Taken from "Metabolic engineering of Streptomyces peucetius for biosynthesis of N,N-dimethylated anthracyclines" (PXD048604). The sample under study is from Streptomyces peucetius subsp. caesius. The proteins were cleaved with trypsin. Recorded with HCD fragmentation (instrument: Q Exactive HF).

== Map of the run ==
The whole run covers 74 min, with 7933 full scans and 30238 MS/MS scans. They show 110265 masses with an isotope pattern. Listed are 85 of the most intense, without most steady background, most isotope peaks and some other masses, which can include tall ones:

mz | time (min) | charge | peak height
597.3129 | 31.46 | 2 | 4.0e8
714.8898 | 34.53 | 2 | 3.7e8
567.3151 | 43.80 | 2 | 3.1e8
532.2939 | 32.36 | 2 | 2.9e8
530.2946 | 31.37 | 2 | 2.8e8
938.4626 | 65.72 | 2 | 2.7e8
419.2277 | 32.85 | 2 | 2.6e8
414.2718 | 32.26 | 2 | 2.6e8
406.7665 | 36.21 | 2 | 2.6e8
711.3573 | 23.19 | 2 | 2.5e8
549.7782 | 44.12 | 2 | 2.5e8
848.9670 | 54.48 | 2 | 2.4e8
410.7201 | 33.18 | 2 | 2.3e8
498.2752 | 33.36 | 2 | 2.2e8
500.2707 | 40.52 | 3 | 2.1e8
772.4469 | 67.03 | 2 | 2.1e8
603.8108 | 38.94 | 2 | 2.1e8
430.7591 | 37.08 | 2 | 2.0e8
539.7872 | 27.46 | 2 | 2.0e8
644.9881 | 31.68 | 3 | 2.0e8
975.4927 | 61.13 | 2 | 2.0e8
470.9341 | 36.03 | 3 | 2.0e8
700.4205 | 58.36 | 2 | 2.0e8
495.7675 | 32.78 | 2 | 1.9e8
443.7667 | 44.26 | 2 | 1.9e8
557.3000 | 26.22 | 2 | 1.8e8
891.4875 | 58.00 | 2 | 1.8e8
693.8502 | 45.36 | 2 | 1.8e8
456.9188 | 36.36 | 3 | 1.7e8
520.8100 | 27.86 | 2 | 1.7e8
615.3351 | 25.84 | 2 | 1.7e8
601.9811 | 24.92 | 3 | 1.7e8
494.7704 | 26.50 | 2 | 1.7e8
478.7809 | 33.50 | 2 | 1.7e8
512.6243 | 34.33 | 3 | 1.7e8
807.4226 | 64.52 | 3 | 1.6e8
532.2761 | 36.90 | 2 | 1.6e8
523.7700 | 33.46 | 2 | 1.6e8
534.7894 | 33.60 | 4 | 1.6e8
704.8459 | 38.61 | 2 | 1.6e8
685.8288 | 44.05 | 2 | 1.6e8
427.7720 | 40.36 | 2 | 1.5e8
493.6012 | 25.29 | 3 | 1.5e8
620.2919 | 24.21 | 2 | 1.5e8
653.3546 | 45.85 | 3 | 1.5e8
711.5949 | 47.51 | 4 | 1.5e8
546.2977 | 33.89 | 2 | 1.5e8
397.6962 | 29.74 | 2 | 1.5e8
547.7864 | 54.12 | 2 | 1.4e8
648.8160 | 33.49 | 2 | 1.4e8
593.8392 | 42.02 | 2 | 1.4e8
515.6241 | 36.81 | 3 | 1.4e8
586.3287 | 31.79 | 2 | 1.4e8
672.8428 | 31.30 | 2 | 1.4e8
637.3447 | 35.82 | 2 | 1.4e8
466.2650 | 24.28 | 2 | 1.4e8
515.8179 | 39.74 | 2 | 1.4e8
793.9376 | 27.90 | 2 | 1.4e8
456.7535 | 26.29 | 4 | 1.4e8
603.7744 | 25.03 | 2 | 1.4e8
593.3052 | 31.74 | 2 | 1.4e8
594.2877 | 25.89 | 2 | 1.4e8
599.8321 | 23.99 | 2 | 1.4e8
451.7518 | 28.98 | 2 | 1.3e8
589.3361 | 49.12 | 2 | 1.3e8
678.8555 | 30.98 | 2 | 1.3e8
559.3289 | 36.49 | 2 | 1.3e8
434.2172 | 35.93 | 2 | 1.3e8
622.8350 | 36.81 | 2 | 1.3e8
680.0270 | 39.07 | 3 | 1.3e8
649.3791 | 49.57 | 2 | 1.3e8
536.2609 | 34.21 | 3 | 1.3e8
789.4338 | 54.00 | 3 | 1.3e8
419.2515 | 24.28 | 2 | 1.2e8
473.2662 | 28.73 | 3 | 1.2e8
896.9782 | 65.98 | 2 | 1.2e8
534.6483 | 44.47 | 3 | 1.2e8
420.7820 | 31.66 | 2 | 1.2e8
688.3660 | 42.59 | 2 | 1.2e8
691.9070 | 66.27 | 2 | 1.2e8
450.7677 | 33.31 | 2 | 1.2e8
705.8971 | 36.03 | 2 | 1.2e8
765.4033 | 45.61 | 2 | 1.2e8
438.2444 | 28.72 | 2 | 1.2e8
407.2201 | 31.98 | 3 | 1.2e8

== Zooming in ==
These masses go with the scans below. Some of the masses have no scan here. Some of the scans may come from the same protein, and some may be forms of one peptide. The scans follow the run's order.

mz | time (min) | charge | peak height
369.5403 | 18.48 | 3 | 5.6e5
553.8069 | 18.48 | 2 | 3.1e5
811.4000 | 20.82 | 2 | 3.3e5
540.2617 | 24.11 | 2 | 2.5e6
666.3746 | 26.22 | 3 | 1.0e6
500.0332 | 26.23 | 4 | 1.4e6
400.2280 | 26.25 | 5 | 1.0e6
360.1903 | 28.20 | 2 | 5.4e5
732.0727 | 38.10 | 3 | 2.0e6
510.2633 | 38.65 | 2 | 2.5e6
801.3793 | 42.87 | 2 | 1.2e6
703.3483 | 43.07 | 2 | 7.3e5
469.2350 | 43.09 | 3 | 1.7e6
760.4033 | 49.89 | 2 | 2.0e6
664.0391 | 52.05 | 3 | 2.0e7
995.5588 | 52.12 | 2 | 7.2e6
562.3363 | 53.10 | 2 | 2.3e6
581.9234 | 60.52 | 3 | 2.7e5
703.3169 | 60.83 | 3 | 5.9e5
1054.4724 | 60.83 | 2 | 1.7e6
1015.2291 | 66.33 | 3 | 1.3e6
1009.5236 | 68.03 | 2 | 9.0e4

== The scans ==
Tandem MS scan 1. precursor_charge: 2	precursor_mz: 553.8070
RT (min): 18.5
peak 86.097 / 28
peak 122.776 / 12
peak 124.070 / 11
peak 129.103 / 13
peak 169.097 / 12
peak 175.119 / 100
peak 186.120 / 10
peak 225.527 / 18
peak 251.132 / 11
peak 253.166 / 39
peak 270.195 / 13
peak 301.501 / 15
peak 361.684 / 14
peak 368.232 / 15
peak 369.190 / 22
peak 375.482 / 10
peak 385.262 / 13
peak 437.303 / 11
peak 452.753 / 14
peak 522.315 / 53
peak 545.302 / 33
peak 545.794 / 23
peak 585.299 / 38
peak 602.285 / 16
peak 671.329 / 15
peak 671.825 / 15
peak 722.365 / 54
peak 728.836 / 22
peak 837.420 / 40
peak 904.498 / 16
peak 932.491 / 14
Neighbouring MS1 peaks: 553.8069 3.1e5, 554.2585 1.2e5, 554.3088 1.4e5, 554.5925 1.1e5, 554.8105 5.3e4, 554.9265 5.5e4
Peptide: IRDAEHPLR
Probability correct: 0.98
Assigned peaks:
imm L/I: 86.097
y1: 175.119
b2-17: 253.166
b2: 270.195
b6^2: 361.684
y3-17: 368.232
y3: 385.262
y4: 522.315
p-17^2: 545.302
b5: 585.299
b6: 722.365
y7: 837.420
a8: 904.498
b8: 932.491

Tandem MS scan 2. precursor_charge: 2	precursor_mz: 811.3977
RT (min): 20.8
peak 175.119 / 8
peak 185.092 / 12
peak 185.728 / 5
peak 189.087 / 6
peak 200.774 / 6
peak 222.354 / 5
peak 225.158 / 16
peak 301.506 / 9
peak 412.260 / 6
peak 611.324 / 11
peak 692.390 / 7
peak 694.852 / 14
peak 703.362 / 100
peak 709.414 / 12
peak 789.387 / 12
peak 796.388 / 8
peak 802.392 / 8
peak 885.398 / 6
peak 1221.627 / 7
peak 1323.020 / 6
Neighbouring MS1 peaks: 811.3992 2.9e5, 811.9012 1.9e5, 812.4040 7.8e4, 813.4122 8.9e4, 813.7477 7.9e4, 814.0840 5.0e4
Peptide: no peptide assigned

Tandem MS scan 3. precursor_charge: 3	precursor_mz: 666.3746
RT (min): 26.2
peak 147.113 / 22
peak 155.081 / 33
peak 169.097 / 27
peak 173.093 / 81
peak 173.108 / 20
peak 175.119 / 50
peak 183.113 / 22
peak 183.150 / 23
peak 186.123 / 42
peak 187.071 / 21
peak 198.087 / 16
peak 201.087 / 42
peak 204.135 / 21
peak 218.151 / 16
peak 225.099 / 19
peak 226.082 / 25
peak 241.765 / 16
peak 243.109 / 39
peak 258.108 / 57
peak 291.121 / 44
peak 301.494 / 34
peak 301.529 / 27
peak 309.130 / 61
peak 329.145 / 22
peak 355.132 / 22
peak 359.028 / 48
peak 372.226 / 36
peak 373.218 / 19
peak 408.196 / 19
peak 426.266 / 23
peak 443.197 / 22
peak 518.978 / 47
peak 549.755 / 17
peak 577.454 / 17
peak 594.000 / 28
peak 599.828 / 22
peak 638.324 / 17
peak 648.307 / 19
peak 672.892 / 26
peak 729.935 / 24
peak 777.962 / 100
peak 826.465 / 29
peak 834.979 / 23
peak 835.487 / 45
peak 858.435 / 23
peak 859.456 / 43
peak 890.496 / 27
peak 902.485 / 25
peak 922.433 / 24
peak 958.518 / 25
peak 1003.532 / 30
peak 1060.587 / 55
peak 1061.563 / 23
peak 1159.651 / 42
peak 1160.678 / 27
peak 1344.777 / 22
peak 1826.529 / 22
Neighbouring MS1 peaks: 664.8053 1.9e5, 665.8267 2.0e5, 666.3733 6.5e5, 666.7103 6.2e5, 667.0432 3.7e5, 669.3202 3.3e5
Peptide: AEQNPLK[+57.0215]VHNLRPAPGAK
Probability correct: 0.90
Assigned peaks:
y1: 147.113
a2: 173.093
b2: 201.087
y2: 218.151
b3: 329.145
y4: 372.226
b4: 443.197
y12^2: 672.892
y14^2: 777.962
y15-17^2: 826.465
y15^2: 834.979
y15^2 13C: 835.487
b16^2: 890.496
y10: 1060.587
y11: 1159.651
y12: 1344.777

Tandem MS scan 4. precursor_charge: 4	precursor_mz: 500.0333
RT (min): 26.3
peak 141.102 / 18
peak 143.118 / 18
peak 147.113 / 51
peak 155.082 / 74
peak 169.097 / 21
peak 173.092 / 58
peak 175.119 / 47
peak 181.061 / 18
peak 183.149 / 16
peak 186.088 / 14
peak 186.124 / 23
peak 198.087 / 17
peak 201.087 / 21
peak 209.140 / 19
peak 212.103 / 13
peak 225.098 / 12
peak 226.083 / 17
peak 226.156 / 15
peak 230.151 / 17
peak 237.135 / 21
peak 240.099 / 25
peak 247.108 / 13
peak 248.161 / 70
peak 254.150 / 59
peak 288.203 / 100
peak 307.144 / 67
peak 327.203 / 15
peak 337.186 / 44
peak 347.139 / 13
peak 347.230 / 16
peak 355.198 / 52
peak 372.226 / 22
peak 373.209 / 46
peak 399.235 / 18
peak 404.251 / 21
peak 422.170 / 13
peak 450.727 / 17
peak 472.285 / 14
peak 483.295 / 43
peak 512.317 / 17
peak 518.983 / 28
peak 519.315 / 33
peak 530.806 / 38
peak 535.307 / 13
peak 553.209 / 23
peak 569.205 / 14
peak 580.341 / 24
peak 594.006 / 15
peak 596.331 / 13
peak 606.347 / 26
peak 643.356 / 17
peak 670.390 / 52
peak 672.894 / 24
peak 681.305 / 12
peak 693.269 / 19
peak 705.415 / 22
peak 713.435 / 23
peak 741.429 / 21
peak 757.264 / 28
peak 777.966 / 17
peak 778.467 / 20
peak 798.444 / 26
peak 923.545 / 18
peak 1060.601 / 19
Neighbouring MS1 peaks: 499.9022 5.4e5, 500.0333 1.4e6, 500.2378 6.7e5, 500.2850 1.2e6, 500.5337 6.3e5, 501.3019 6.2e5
Peptide: AEQNPLK[+57.0215]VHNLRPAPGAK
Probability correct: 0.40
Assigned peaks:
y1: 147.113
a2: 173.092
b2: 201.087
y4-17: 355.198
y4: 372.226
y14^3: 518.983
y14^3 13C: 519.315
y10^2: 530.806
y11^2: 580.341
y12^2: 672.894
y14^2: 777.966
y14^2 13C: 778.467
y9: 923.545
y10: 1060.601

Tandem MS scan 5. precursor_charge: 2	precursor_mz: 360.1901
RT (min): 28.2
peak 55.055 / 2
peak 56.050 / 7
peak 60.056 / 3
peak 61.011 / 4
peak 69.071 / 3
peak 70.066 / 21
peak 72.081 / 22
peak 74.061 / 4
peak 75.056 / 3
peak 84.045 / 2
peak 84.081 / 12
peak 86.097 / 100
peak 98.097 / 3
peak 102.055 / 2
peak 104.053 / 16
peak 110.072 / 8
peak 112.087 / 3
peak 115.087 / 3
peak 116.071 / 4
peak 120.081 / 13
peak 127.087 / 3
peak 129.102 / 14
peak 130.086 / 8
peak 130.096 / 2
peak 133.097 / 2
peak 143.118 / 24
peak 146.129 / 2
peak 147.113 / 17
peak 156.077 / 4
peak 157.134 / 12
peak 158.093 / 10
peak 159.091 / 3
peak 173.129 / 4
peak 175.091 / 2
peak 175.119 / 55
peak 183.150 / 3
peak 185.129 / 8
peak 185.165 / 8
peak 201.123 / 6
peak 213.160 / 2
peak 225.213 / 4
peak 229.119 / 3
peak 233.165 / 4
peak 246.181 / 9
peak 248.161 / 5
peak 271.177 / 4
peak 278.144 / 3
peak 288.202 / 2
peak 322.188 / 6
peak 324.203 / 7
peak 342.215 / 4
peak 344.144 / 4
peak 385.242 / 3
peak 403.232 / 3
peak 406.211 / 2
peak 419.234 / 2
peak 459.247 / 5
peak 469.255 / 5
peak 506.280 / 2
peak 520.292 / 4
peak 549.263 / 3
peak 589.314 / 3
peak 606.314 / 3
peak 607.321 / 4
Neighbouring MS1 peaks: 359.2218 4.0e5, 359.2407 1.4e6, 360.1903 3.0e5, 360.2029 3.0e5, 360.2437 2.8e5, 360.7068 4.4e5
Peptide: no reliable match

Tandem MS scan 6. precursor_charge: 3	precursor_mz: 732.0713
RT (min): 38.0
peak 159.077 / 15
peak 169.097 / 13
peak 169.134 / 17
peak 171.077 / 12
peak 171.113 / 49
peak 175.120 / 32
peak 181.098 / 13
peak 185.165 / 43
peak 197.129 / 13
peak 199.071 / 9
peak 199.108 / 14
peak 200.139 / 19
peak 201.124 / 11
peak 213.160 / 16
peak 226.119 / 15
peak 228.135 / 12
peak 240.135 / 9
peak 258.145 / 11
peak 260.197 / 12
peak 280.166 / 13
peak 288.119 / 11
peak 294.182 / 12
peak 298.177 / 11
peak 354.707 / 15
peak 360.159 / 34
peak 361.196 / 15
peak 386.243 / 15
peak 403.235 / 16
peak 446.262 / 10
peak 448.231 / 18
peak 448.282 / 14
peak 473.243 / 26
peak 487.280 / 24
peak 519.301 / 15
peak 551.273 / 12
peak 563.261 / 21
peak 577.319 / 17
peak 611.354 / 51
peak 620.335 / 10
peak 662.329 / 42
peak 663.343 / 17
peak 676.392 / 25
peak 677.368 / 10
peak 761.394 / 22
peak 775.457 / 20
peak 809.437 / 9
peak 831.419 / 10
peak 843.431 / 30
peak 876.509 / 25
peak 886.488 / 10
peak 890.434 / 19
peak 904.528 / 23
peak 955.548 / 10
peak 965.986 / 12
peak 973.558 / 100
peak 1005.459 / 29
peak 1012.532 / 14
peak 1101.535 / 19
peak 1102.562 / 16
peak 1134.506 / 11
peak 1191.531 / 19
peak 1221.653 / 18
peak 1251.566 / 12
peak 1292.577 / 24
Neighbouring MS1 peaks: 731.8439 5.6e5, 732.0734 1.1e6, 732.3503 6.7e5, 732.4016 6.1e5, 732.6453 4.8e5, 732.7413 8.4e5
Peptide: KVSAPAGPPVTSEPTVVETTVK
Probability correct: 0.99
Assigned peaks:
int PAG: 226.119
int APA: 240.135
int VSA: 258.145
int PPV: 294.182
b3-17: 298.177
b8^2: 354.707
b4: 386.243
b9^2: 403.235
y4: 448.282
y9^2: 487.280
y5: 577.319
b7: 611.354
y6: 676.392
y7: 775.457
y8: 876.509
b10: 904.528
y9-18: 955.548
y9: 973.558
b13: 1221.653
Likely co-fragmented peptide: AVTGEDEVVDLC[+57.0215]R [z=2] - b2 171.113, y1 175.120, y4 563.261, y5 662.329, y10 1191.531, y11 1292.577

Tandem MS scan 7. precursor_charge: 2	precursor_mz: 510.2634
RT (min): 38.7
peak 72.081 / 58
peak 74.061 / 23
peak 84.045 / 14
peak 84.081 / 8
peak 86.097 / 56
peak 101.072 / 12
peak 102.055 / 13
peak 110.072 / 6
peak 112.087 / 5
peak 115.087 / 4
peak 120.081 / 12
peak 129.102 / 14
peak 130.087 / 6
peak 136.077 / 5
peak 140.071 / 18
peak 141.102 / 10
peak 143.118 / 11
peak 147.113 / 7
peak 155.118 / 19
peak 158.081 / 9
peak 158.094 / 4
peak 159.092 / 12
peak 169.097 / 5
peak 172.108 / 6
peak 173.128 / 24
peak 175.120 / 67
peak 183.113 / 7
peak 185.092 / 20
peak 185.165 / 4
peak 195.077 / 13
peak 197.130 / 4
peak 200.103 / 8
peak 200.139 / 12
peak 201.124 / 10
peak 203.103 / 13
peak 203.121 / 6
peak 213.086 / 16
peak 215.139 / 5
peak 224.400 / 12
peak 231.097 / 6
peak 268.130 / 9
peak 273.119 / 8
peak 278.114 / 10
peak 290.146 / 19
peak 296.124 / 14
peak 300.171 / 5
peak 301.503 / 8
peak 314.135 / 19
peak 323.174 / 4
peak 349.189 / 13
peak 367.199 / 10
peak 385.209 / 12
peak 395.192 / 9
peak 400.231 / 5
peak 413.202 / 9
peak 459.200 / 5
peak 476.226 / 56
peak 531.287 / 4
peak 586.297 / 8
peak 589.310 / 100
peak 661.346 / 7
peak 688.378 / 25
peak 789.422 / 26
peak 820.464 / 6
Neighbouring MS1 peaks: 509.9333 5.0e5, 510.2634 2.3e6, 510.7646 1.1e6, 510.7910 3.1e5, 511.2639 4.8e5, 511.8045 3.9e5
Peptide: ETTVLWDR
Probability correct: 0.99
Assigned peaks:
imm V: 72.081
imm T: 74.061
imm E-18: 84.045
imm L/I: 86.097
a1: 102.055
imm R-17: 112.087
y1-17: 158.094
imm W: 159.092
int TV-28: 173.128
y1: 175.120
int TV-18: 183.113
int TV: 201.124
a2: 203.103
b2-18: 213.086
b2: 231.097
y2-17: 273.119
y2: 290.146
int LW: 300.171
b3-18: 314.135
b4-18: 413.202
y3-17: 459.200
y3: 476.226
y4: 589.310
y5: 688.378
y6: 789.422

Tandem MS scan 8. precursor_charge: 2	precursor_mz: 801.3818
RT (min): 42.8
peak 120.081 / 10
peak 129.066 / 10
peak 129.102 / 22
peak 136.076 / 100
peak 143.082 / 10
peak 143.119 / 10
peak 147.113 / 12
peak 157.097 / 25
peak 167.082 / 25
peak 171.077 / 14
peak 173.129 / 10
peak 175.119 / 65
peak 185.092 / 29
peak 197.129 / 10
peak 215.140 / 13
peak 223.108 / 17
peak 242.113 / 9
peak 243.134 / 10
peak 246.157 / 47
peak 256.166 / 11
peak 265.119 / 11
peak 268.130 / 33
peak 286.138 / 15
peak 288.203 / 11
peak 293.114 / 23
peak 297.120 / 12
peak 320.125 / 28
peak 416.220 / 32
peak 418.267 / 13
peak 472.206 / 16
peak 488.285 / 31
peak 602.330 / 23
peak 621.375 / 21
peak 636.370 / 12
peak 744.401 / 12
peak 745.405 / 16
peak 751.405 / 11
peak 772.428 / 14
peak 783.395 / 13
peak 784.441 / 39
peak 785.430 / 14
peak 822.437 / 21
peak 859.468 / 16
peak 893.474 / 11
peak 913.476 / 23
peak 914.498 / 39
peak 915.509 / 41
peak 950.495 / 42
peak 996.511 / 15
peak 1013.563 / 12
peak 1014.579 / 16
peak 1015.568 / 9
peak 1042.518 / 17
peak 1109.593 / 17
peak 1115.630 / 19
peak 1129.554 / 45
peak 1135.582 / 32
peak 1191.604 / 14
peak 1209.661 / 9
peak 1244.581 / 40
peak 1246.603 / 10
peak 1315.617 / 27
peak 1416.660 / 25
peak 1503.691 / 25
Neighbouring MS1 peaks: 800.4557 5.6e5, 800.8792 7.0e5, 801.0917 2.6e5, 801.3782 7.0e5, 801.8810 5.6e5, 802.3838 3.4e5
Peptide: SSYEGQGAADAFSALK
Probability correct: 0.90
Protein: Lipoprotein (OGH68_21955, A0ABY6IA27)
Assigned peaks:
imm F: 120.081
y1-18: 129.102
imm Y: 136.076
y1: 147.113
b3-18: 320.125
y4: 418.267
y6: 636.370
y7: 751.405
y8: 822.437
y9: 893.474
y10: 950.495
y12: 1135.582
y13-18: 1246.603

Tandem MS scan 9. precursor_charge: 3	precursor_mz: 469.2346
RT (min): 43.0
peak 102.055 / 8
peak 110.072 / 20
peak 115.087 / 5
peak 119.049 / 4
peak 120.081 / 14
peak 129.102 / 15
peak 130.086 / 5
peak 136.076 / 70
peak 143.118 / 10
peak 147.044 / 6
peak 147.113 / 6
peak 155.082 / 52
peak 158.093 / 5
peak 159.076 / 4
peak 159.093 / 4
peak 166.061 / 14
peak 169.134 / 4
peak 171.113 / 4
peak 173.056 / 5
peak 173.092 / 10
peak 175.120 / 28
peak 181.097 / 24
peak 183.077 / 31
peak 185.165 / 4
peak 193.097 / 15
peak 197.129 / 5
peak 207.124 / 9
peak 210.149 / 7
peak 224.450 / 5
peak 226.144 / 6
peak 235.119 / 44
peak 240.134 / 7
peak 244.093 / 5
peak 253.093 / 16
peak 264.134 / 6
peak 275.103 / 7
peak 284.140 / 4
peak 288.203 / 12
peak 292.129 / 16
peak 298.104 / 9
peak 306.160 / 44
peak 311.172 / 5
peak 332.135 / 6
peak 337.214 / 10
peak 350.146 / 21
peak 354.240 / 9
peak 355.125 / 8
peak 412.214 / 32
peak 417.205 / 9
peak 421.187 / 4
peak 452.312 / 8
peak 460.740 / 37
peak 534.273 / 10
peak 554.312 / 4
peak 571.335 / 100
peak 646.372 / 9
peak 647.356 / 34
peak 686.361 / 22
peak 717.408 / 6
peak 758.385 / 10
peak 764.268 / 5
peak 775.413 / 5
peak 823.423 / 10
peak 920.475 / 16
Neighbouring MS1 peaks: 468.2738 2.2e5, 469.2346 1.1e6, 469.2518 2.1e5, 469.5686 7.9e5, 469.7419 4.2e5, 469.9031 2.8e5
Peptide: EADGLPHDPWLR
Probability correct: 0.99
Assigned peaks:
a1: 102.055
imm H: 110.072
y1-17: 158.093
imm W: 159.093
a2: 173.092
y1: 175.120
b2-18: 183.077
int ADG: 244.093
y2: 288.203
b3-18: 298.104
int PHD: 350.146
b4-18: 355.125
y6^2: 412.214
y7^2: 460.740
y4-17: 554.312
y4: 571.335
y5: 686.361
y6: 823.423
y7: 920.475

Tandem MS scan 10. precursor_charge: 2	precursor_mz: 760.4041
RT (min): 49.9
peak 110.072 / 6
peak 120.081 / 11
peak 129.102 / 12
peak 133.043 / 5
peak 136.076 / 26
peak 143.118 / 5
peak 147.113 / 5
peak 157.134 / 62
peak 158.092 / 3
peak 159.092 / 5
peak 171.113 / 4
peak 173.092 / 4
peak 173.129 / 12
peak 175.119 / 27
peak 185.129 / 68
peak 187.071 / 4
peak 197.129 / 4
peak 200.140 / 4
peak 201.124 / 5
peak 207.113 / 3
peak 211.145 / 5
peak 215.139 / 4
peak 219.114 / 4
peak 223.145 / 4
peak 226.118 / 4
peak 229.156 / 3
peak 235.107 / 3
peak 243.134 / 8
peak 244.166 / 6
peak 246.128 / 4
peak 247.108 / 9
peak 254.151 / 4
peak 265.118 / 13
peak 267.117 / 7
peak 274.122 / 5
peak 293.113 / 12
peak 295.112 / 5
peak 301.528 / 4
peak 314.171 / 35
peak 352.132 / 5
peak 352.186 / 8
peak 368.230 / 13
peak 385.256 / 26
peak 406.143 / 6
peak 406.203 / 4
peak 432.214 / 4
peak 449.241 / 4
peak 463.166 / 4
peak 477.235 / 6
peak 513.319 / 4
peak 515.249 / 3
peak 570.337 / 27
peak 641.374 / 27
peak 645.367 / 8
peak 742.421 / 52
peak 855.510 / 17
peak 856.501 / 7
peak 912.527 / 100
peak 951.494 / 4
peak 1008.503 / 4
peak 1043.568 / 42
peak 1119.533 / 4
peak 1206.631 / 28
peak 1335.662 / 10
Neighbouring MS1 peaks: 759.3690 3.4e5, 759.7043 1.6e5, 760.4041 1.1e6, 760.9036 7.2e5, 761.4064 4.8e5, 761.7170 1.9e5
Peptide: ALEYMGLTAGQPLR
Probability correct: 0.99
Assigned peaks:
imm Y: 136.076
int GL-28: 143.118
a2: 157.134
y1-17: 158.092
int GL: 171.113
int TA: 173.092
y1: 175.119
b2: 185.129
int LT-18: 197.129
int PL: 211.145
int LT: 215.139
int QP: 226.118
int LE: 243.134
int EY-28: 265.118
int YM-28: 267.117
int EY: 293.113
int YM: 295.112
b3: 314.171
int YMG: 352.132
y3-17: 368.230
y3: 385.256
a4: 449.241
b4: 477.235
y4: 513.319
y5: 570.337
y6: 641.374
y7: 742.421
y8: 855.510
y9: 912.527
y10: 1043.568
y11: 1206.631
y12: 1335.662

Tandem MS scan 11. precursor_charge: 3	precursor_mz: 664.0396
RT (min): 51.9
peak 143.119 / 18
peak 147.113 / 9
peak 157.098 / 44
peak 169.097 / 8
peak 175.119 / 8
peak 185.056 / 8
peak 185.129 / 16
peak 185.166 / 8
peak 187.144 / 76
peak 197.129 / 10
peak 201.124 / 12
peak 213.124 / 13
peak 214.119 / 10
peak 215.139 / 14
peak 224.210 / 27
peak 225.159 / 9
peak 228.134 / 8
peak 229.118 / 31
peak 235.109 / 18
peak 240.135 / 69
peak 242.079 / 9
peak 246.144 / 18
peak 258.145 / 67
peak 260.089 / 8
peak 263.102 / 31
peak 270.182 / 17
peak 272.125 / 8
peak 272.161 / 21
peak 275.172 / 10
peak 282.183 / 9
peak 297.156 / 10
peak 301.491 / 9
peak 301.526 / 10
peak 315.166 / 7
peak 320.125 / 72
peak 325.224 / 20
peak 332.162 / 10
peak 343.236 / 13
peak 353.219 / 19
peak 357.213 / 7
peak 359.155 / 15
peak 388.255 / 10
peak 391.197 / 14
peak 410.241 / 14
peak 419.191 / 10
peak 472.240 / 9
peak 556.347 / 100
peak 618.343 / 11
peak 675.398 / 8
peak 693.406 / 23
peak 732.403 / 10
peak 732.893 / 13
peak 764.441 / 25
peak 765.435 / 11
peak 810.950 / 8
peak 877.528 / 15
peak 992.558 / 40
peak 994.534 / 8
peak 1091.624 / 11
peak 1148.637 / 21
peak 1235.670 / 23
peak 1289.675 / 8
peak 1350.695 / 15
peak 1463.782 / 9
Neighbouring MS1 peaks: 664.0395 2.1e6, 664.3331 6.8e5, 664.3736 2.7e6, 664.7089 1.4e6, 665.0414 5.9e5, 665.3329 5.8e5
Peptide: GVTIGVLDSGVDIAHPALQK
Probability correct: 0.99
Assigned peaks:
y1: 147.113
b2: 157.098
int PA: 169.097
int IA: 185.129
int TI-28: 187.144
int TI-18: 197.129
int VT: 201.124
int TI: 215.139
int LD: 229.118
b3-18: 240.135
int DSG-18: 242.079
b3: 258.145
int DSG: 260.089
int IGV: 270.182
int GVD: 272.125
int TIG: 272.161
y2: 275.172
int PAL: 282.183
b4-18: 353.219
int DSGV: 359.155
y3: 388.255
b5-18: 410.241
y5: 556.347
y12^2: 618.343
y6: 693.406
y14^2: 732.403
y7: 764.441
y8: 877.528
y9: 992.558
y10: 1091.624
y11: 1148.637
y12: 1235.670
y13: 1350.695
y14: 1463.782

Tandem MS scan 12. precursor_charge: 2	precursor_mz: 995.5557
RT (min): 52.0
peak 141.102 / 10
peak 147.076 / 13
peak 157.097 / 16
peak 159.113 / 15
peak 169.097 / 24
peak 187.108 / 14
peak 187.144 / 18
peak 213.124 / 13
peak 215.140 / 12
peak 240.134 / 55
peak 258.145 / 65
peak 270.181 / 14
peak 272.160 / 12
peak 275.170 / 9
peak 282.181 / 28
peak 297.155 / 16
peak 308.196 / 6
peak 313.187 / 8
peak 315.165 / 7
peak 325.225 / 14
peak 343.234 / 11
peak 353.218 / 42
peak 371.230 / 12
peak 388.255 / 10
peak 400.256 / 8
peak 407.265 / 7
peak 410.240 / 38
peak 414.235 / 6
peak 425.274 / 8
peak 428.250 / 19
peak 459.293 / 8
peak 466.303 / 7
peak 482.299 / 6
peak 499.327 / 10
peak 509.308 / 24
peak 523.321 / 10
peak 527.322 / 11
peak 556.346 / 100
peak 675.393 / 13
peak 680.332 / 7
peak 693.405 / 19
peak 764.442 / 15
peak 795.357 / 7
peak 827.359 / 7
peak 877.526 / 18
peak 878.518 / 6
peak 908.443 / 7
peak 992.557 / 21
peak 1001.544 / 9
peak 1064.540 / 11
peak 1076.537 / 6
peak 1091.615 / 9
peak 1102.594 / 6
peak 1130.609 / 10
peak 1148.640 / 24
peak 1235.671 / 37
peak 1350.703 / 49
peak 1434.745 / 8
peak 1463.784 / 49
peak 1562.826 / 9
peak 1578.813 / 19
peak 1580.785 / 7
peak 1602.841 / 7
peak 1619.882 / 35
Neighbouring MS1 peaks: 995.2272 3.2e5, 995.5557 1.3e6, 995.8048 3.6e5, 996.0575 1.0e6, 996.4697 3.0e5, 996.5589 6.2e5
The same neutral mass as scan 11, at another charge and at about the same time. The peaks in common include scan 11's y7, y8, y9, y10, y11, y12, y13 and y14.
Peptide: GVTIGVLDSGVDIAHPALQK
Probability correct: 0.99
Assigned peaks:
int PA-28: 141.102
b2: 157.097
int PA: 169.097
int TI-28: 187.144
int TI: 215.140
b3-18: 240.134
b3: 258.145
int IGV: 270.181
int TIG: 272.160
y2: 275.170
int PAL: 282.181
int ALQ: 313.187
a4: 343.234
b4-18: 353.218
b4: 371.230
y3: 388.255
a5: 400.256
b5-18: 410.240
b5: 428.250
y4: 459.293
a6: 499.327
b6-18: 509.308
b6: 527.322
y5: 556.346
y6: 693.405
y7: 764.442
y8: 877.526
y9: 992.557
y10: 1091.615
y11: 1148.640
y12: 1235.671
y13: 1350.703
b15: 1434.745
y14: 1463.784
b17: 1602.841
y16: 1619.882

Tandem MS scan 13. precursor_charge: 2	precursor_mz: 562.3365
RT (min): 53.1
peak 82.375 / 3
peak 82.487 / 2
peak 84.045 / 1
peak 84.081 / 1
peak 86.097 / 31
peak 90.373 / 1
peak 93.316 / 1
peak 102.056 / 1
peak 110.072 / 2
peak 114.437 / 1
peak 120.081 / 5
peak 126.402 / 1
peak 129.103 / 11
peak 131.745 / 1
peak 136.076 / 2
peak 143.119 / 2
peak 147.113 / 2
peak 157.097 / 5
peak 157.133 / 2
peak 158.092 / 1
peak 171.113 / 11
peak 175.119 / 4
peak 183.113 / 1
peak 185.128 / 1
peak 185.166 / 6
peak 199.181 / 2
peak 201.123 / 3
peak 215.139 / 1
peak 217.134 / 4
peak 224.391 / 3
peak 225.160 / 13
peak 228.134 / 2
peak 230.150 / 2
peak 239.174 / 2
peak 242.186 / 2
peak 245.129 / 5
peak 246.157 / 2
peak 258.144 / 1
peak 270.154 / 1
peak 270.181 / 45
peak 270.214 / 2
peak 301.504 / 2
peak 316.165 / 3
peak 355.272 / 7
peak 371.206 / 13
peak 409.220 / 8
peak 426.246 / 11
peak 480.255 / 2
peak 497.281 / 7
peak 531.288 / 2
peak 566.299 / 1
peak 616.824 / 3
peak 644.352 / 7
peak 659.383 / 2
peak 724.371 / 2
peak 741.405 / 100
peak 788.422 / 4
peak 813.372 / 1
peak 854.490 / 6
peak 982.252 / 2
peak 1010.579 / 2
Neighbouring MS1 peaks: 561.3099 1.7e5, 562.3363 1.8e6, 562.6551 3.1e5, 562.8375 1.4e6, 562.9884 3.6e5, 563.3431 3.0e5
Peptide: LGVIPFAPGPR
Probability correct: 0.99
Protein: NADH-quinone oxidoreductase subunit B (nuoB, A0ABY6I9T5)
Assigned peaks:
imm L/I: 86.097
imm F: 120.081
a2: 143.119
y1-17: 158.092
b2: 171.113
y1: 175.119
int PF-28: 217.134
a3: 242.186
int PF: 245.129
b3: 270.181
int PFA: 316.165
y7^2: 371.206
y4-17: 409.220
y4: 426.246
y5-17: 480.255
y5: 497.281
y6: 644.352
y7-17: 724.371
y7: 741.405
y8: 854.490
y10: 1010.579
Likely co-fragmented peptide: GVALLTETIEKVQER [z=3] - b2 157.097, b3 228.134, y4 531.288, y5 659.383, y6 788.422

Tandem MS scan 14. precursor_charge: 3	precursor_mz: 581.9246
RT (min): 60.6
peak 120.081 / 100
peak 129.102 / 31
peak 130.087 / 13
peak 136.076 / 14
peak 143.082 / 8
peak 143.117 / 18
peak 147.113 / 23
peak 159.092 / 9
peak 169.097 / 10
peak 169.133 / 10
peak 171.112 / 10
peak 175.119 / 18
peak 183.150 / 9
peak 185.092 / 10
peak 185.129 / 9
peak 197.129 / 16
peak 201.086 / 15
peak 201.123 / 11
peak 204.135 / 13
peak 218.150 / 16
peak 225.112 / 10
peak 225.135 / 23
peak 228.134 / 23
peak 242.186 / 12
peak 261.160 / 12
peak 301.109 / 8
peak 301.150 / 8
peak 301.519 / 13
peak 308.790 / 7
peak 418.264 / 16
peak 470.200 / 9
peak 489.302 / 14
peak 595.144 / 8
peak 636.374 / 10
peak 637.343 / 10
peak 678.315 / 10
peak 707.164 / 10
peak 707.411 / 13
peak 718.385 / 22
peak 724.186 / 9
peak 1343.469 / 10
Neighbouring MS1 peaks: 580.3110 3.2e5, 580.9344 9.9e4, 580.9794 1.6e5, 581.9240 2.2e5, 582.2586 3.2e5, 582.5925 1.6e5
Peptide: unknown

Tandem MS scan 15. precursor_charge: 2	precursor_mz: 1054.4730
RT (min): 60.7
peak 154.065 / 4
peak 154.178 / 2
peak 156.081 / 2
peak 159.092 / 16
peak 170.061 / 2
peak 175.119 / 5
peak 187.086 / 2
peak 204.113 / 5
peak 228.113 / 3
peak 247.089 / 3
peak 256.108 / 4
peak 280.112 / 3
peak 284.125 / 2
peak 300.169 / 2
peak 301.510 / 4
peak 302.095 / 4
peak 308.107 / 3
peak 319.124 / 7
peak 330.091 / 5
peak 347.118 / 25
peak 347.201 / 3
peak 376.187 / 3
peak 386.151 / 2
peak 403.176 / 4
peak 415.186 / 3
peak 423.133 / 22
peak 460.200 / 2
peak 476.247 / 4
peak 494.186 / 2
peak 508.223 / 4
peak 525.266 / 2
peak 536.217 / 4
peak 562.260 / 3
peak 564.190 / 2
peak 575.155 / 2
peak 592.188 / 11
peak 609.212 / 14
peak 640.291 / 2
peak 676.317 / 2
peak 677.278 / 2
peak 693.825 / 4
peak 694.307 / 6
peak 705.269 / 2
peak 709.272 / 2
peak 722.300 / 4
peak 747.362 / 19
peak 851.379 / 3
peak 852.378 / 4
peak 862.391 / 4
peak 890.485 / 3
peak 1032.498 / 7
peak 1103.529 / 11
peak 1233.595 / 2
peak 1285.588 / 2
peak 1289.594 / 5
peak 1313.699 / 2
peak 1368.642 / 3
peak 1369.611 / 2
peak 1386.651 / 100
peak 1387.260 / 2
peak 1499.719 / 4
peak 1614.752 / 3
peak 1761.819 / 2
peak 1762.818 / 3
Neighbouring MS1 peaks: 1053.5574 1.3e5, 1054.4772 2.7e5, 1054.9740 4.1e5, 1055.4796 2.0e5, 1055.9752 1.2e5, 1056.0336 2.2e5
Peptide: WC[+57.0215]FDIPGEAGLDAAEETAR
Probability correct: 0.99
Assigned peaks:
imm W: 159.092
y1: 175.119
int C[+57.0215]F-28: 280.112
int PGE: 284.125
int C[+57.0215]F: 308.107
a2: 319.124
b2: 347.118
y3: 347.201
int FDI: 376.187
int C[+57.0215]FD: 423.133
y4: 476.247
b3: 494.186
int PGEAGL: 525.266
int C[+57.0215]FDI: 536.217
b4: 609.212
y6: 676.317
y14^2: 693.825
b5: 722.300
y7: 747.362
y8: 862.391
y10: 1032.498
y11: 1103.529
y13: 1289.594
y14-18: 1368.642
y14-17: 1369.611
y14: 1386.651
y15: 1499.719
y16: 1614.752
y17: 1761.819
y17 13C: 1762.818

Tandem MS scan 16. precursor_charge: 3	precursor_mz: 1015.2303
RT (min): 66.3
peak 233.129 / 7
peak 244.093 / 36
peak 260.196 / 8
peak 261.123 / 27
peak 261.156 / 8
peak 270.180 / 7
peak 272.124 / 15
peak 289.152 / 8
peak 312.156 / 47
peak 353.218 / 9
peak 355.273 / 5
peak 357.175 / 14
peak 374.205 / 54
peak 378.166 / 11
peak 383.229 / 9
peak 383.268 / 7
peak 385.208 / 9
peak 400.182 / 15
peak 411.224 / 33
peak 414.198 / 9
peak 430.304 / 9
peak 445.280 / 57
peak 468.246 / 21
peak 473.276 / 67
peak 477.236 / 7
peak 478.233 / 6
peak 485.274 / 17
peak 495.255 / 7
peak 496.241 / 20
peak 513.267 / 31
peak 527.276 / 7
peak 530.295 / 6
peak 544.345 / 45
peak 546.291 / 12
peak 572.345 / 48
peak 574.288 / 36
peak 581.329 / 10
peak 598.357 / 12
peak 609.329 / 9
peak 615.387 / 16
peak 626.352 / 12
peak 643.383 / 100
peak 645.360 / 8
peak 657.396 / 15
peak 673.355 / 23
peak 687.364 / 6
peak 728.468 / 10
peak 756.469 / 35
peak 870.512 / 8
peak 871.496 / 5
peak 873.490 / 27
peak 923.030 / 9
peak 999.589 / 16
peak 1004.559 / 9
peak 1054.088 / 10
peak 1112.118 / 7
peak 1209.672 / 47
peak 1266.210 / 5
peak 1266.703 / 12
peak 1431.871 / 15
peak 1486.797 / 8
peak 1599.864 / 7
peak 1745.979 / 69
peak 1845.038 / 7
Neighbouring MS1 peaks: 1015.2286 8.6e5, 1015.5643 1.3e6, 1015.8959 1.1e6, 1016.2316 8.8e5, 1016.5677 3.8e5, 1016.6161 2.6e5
Peptide: GVDQIIPVDVYVPGC[+57.0215]PPRPEALLQGILK
Probability correct: 0.90
Protein: NADH-quinone oxidoreductase subunit B (nuoB, A0ABY6I9T5)
Assigned peaks:
y2: 260.196
b3: 272.124
int PVD: 312.156
y3-18: 355.273
int DQI: 357.175
int DVY: 378.166
b4: 400.182
int PVDV: 411.224
y4: 430.304
int VDVY: 477.236
a5: 485.274
b5-18: 495.255
b5-17: 496.241
b5: 513.267
int PVDVY: 574.288
a6: 598.357
b6-17: 609.329
b6: 626.352
int PVDVYV: 673.355
y16^2: 873.490
y17^2: 923.030
y18^2: 1004.559
y19^2: 1054.088
y22^2: 1209.672
y23^2: 1266.210
y23^2 13C: 1266.703
y13: 1431.871
y16: 1745.979
y17: 1845.038

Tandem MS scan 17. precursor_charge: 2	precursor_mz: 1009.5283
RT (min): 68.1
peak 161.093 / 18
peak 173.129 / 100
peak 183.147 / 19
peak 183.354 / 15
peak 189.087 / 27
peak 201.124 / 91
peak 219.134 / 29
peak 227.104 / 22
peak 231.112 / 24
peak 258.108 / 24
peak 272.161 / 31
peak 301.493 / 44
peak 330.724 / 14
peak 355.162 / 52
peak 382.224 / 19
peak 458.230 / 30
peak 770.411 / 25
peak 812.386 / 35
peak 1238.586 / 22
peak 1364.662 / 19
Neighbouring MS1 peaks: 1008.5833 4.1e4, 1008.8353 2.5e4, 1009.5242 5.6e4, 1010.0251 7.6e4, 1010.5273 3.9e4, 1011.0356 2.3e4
Peptide: no confident match

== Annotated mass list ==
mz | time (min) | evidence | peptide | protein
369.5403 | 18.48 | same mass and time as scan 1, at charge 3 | IRDAEHPLR | -
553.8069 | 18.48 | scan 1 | IRDAEHPLR | -
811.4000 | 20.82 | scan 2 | unassigned | -
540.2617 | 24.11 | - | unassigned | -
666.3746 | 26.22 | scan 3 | AEQNPLK[+57.0215]VHNLRPAPGAK | -
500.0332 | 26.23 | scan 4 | AEQNPLK[+57.0215]VHNLRPAPGAK (only a guess) | -
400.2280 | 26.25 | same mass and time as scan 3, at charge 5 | AEQNPLK[+57.0215]VHNLRPAPGAK | -
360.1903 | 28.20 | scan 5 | unassigned | -
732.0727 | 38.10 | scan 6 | KVSAPAGPPVTSEPTVVETTVK | -
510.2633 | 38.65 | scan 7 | ETTVLWDR | -
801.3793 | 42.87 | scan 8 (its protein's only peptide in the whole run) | SSYEGQGAADAFSALK | Lipoprotein (A0ABY6IA27) (rests on one peptide)
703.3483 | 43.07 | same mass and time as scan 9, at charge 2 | EADGLPHDPWLR | -
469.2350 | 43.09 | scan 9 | EADGLPHDPWLR | -
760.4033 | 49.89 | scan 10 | ALEYMGLTAGQPLR | -
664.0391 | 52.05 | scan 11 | GVTIGVLDSGVDIAHPALQK | -
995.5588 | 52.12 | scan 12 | GVTIGVLDSGVDIAHPALQK | -
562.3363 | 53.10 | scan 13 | LGVIPFAPGPR | nuoB
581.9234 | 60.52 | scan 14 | unassigned | -
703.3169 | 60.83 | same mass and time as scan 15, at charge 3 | WC[+57.0215]FDIPGEAGLDAAEETAR | -
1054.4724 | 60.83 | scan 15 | WC[+57.0215]FDIPGEAGLDAAEETAR | -
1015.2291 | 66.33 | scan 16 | GVDQIIPVDVYVPGC[+57.0215]PPRPEALLQGILK | nuoB
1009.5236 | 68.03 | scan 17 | unassigned | -

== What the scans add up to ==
- Scans 13 and 16: 2 peptides of NADH-quinone oxidoreductase subunit B (nuoB, A0ABY6I9T5). These scans cover residues 90-100 and 154-181 of its 230 residues.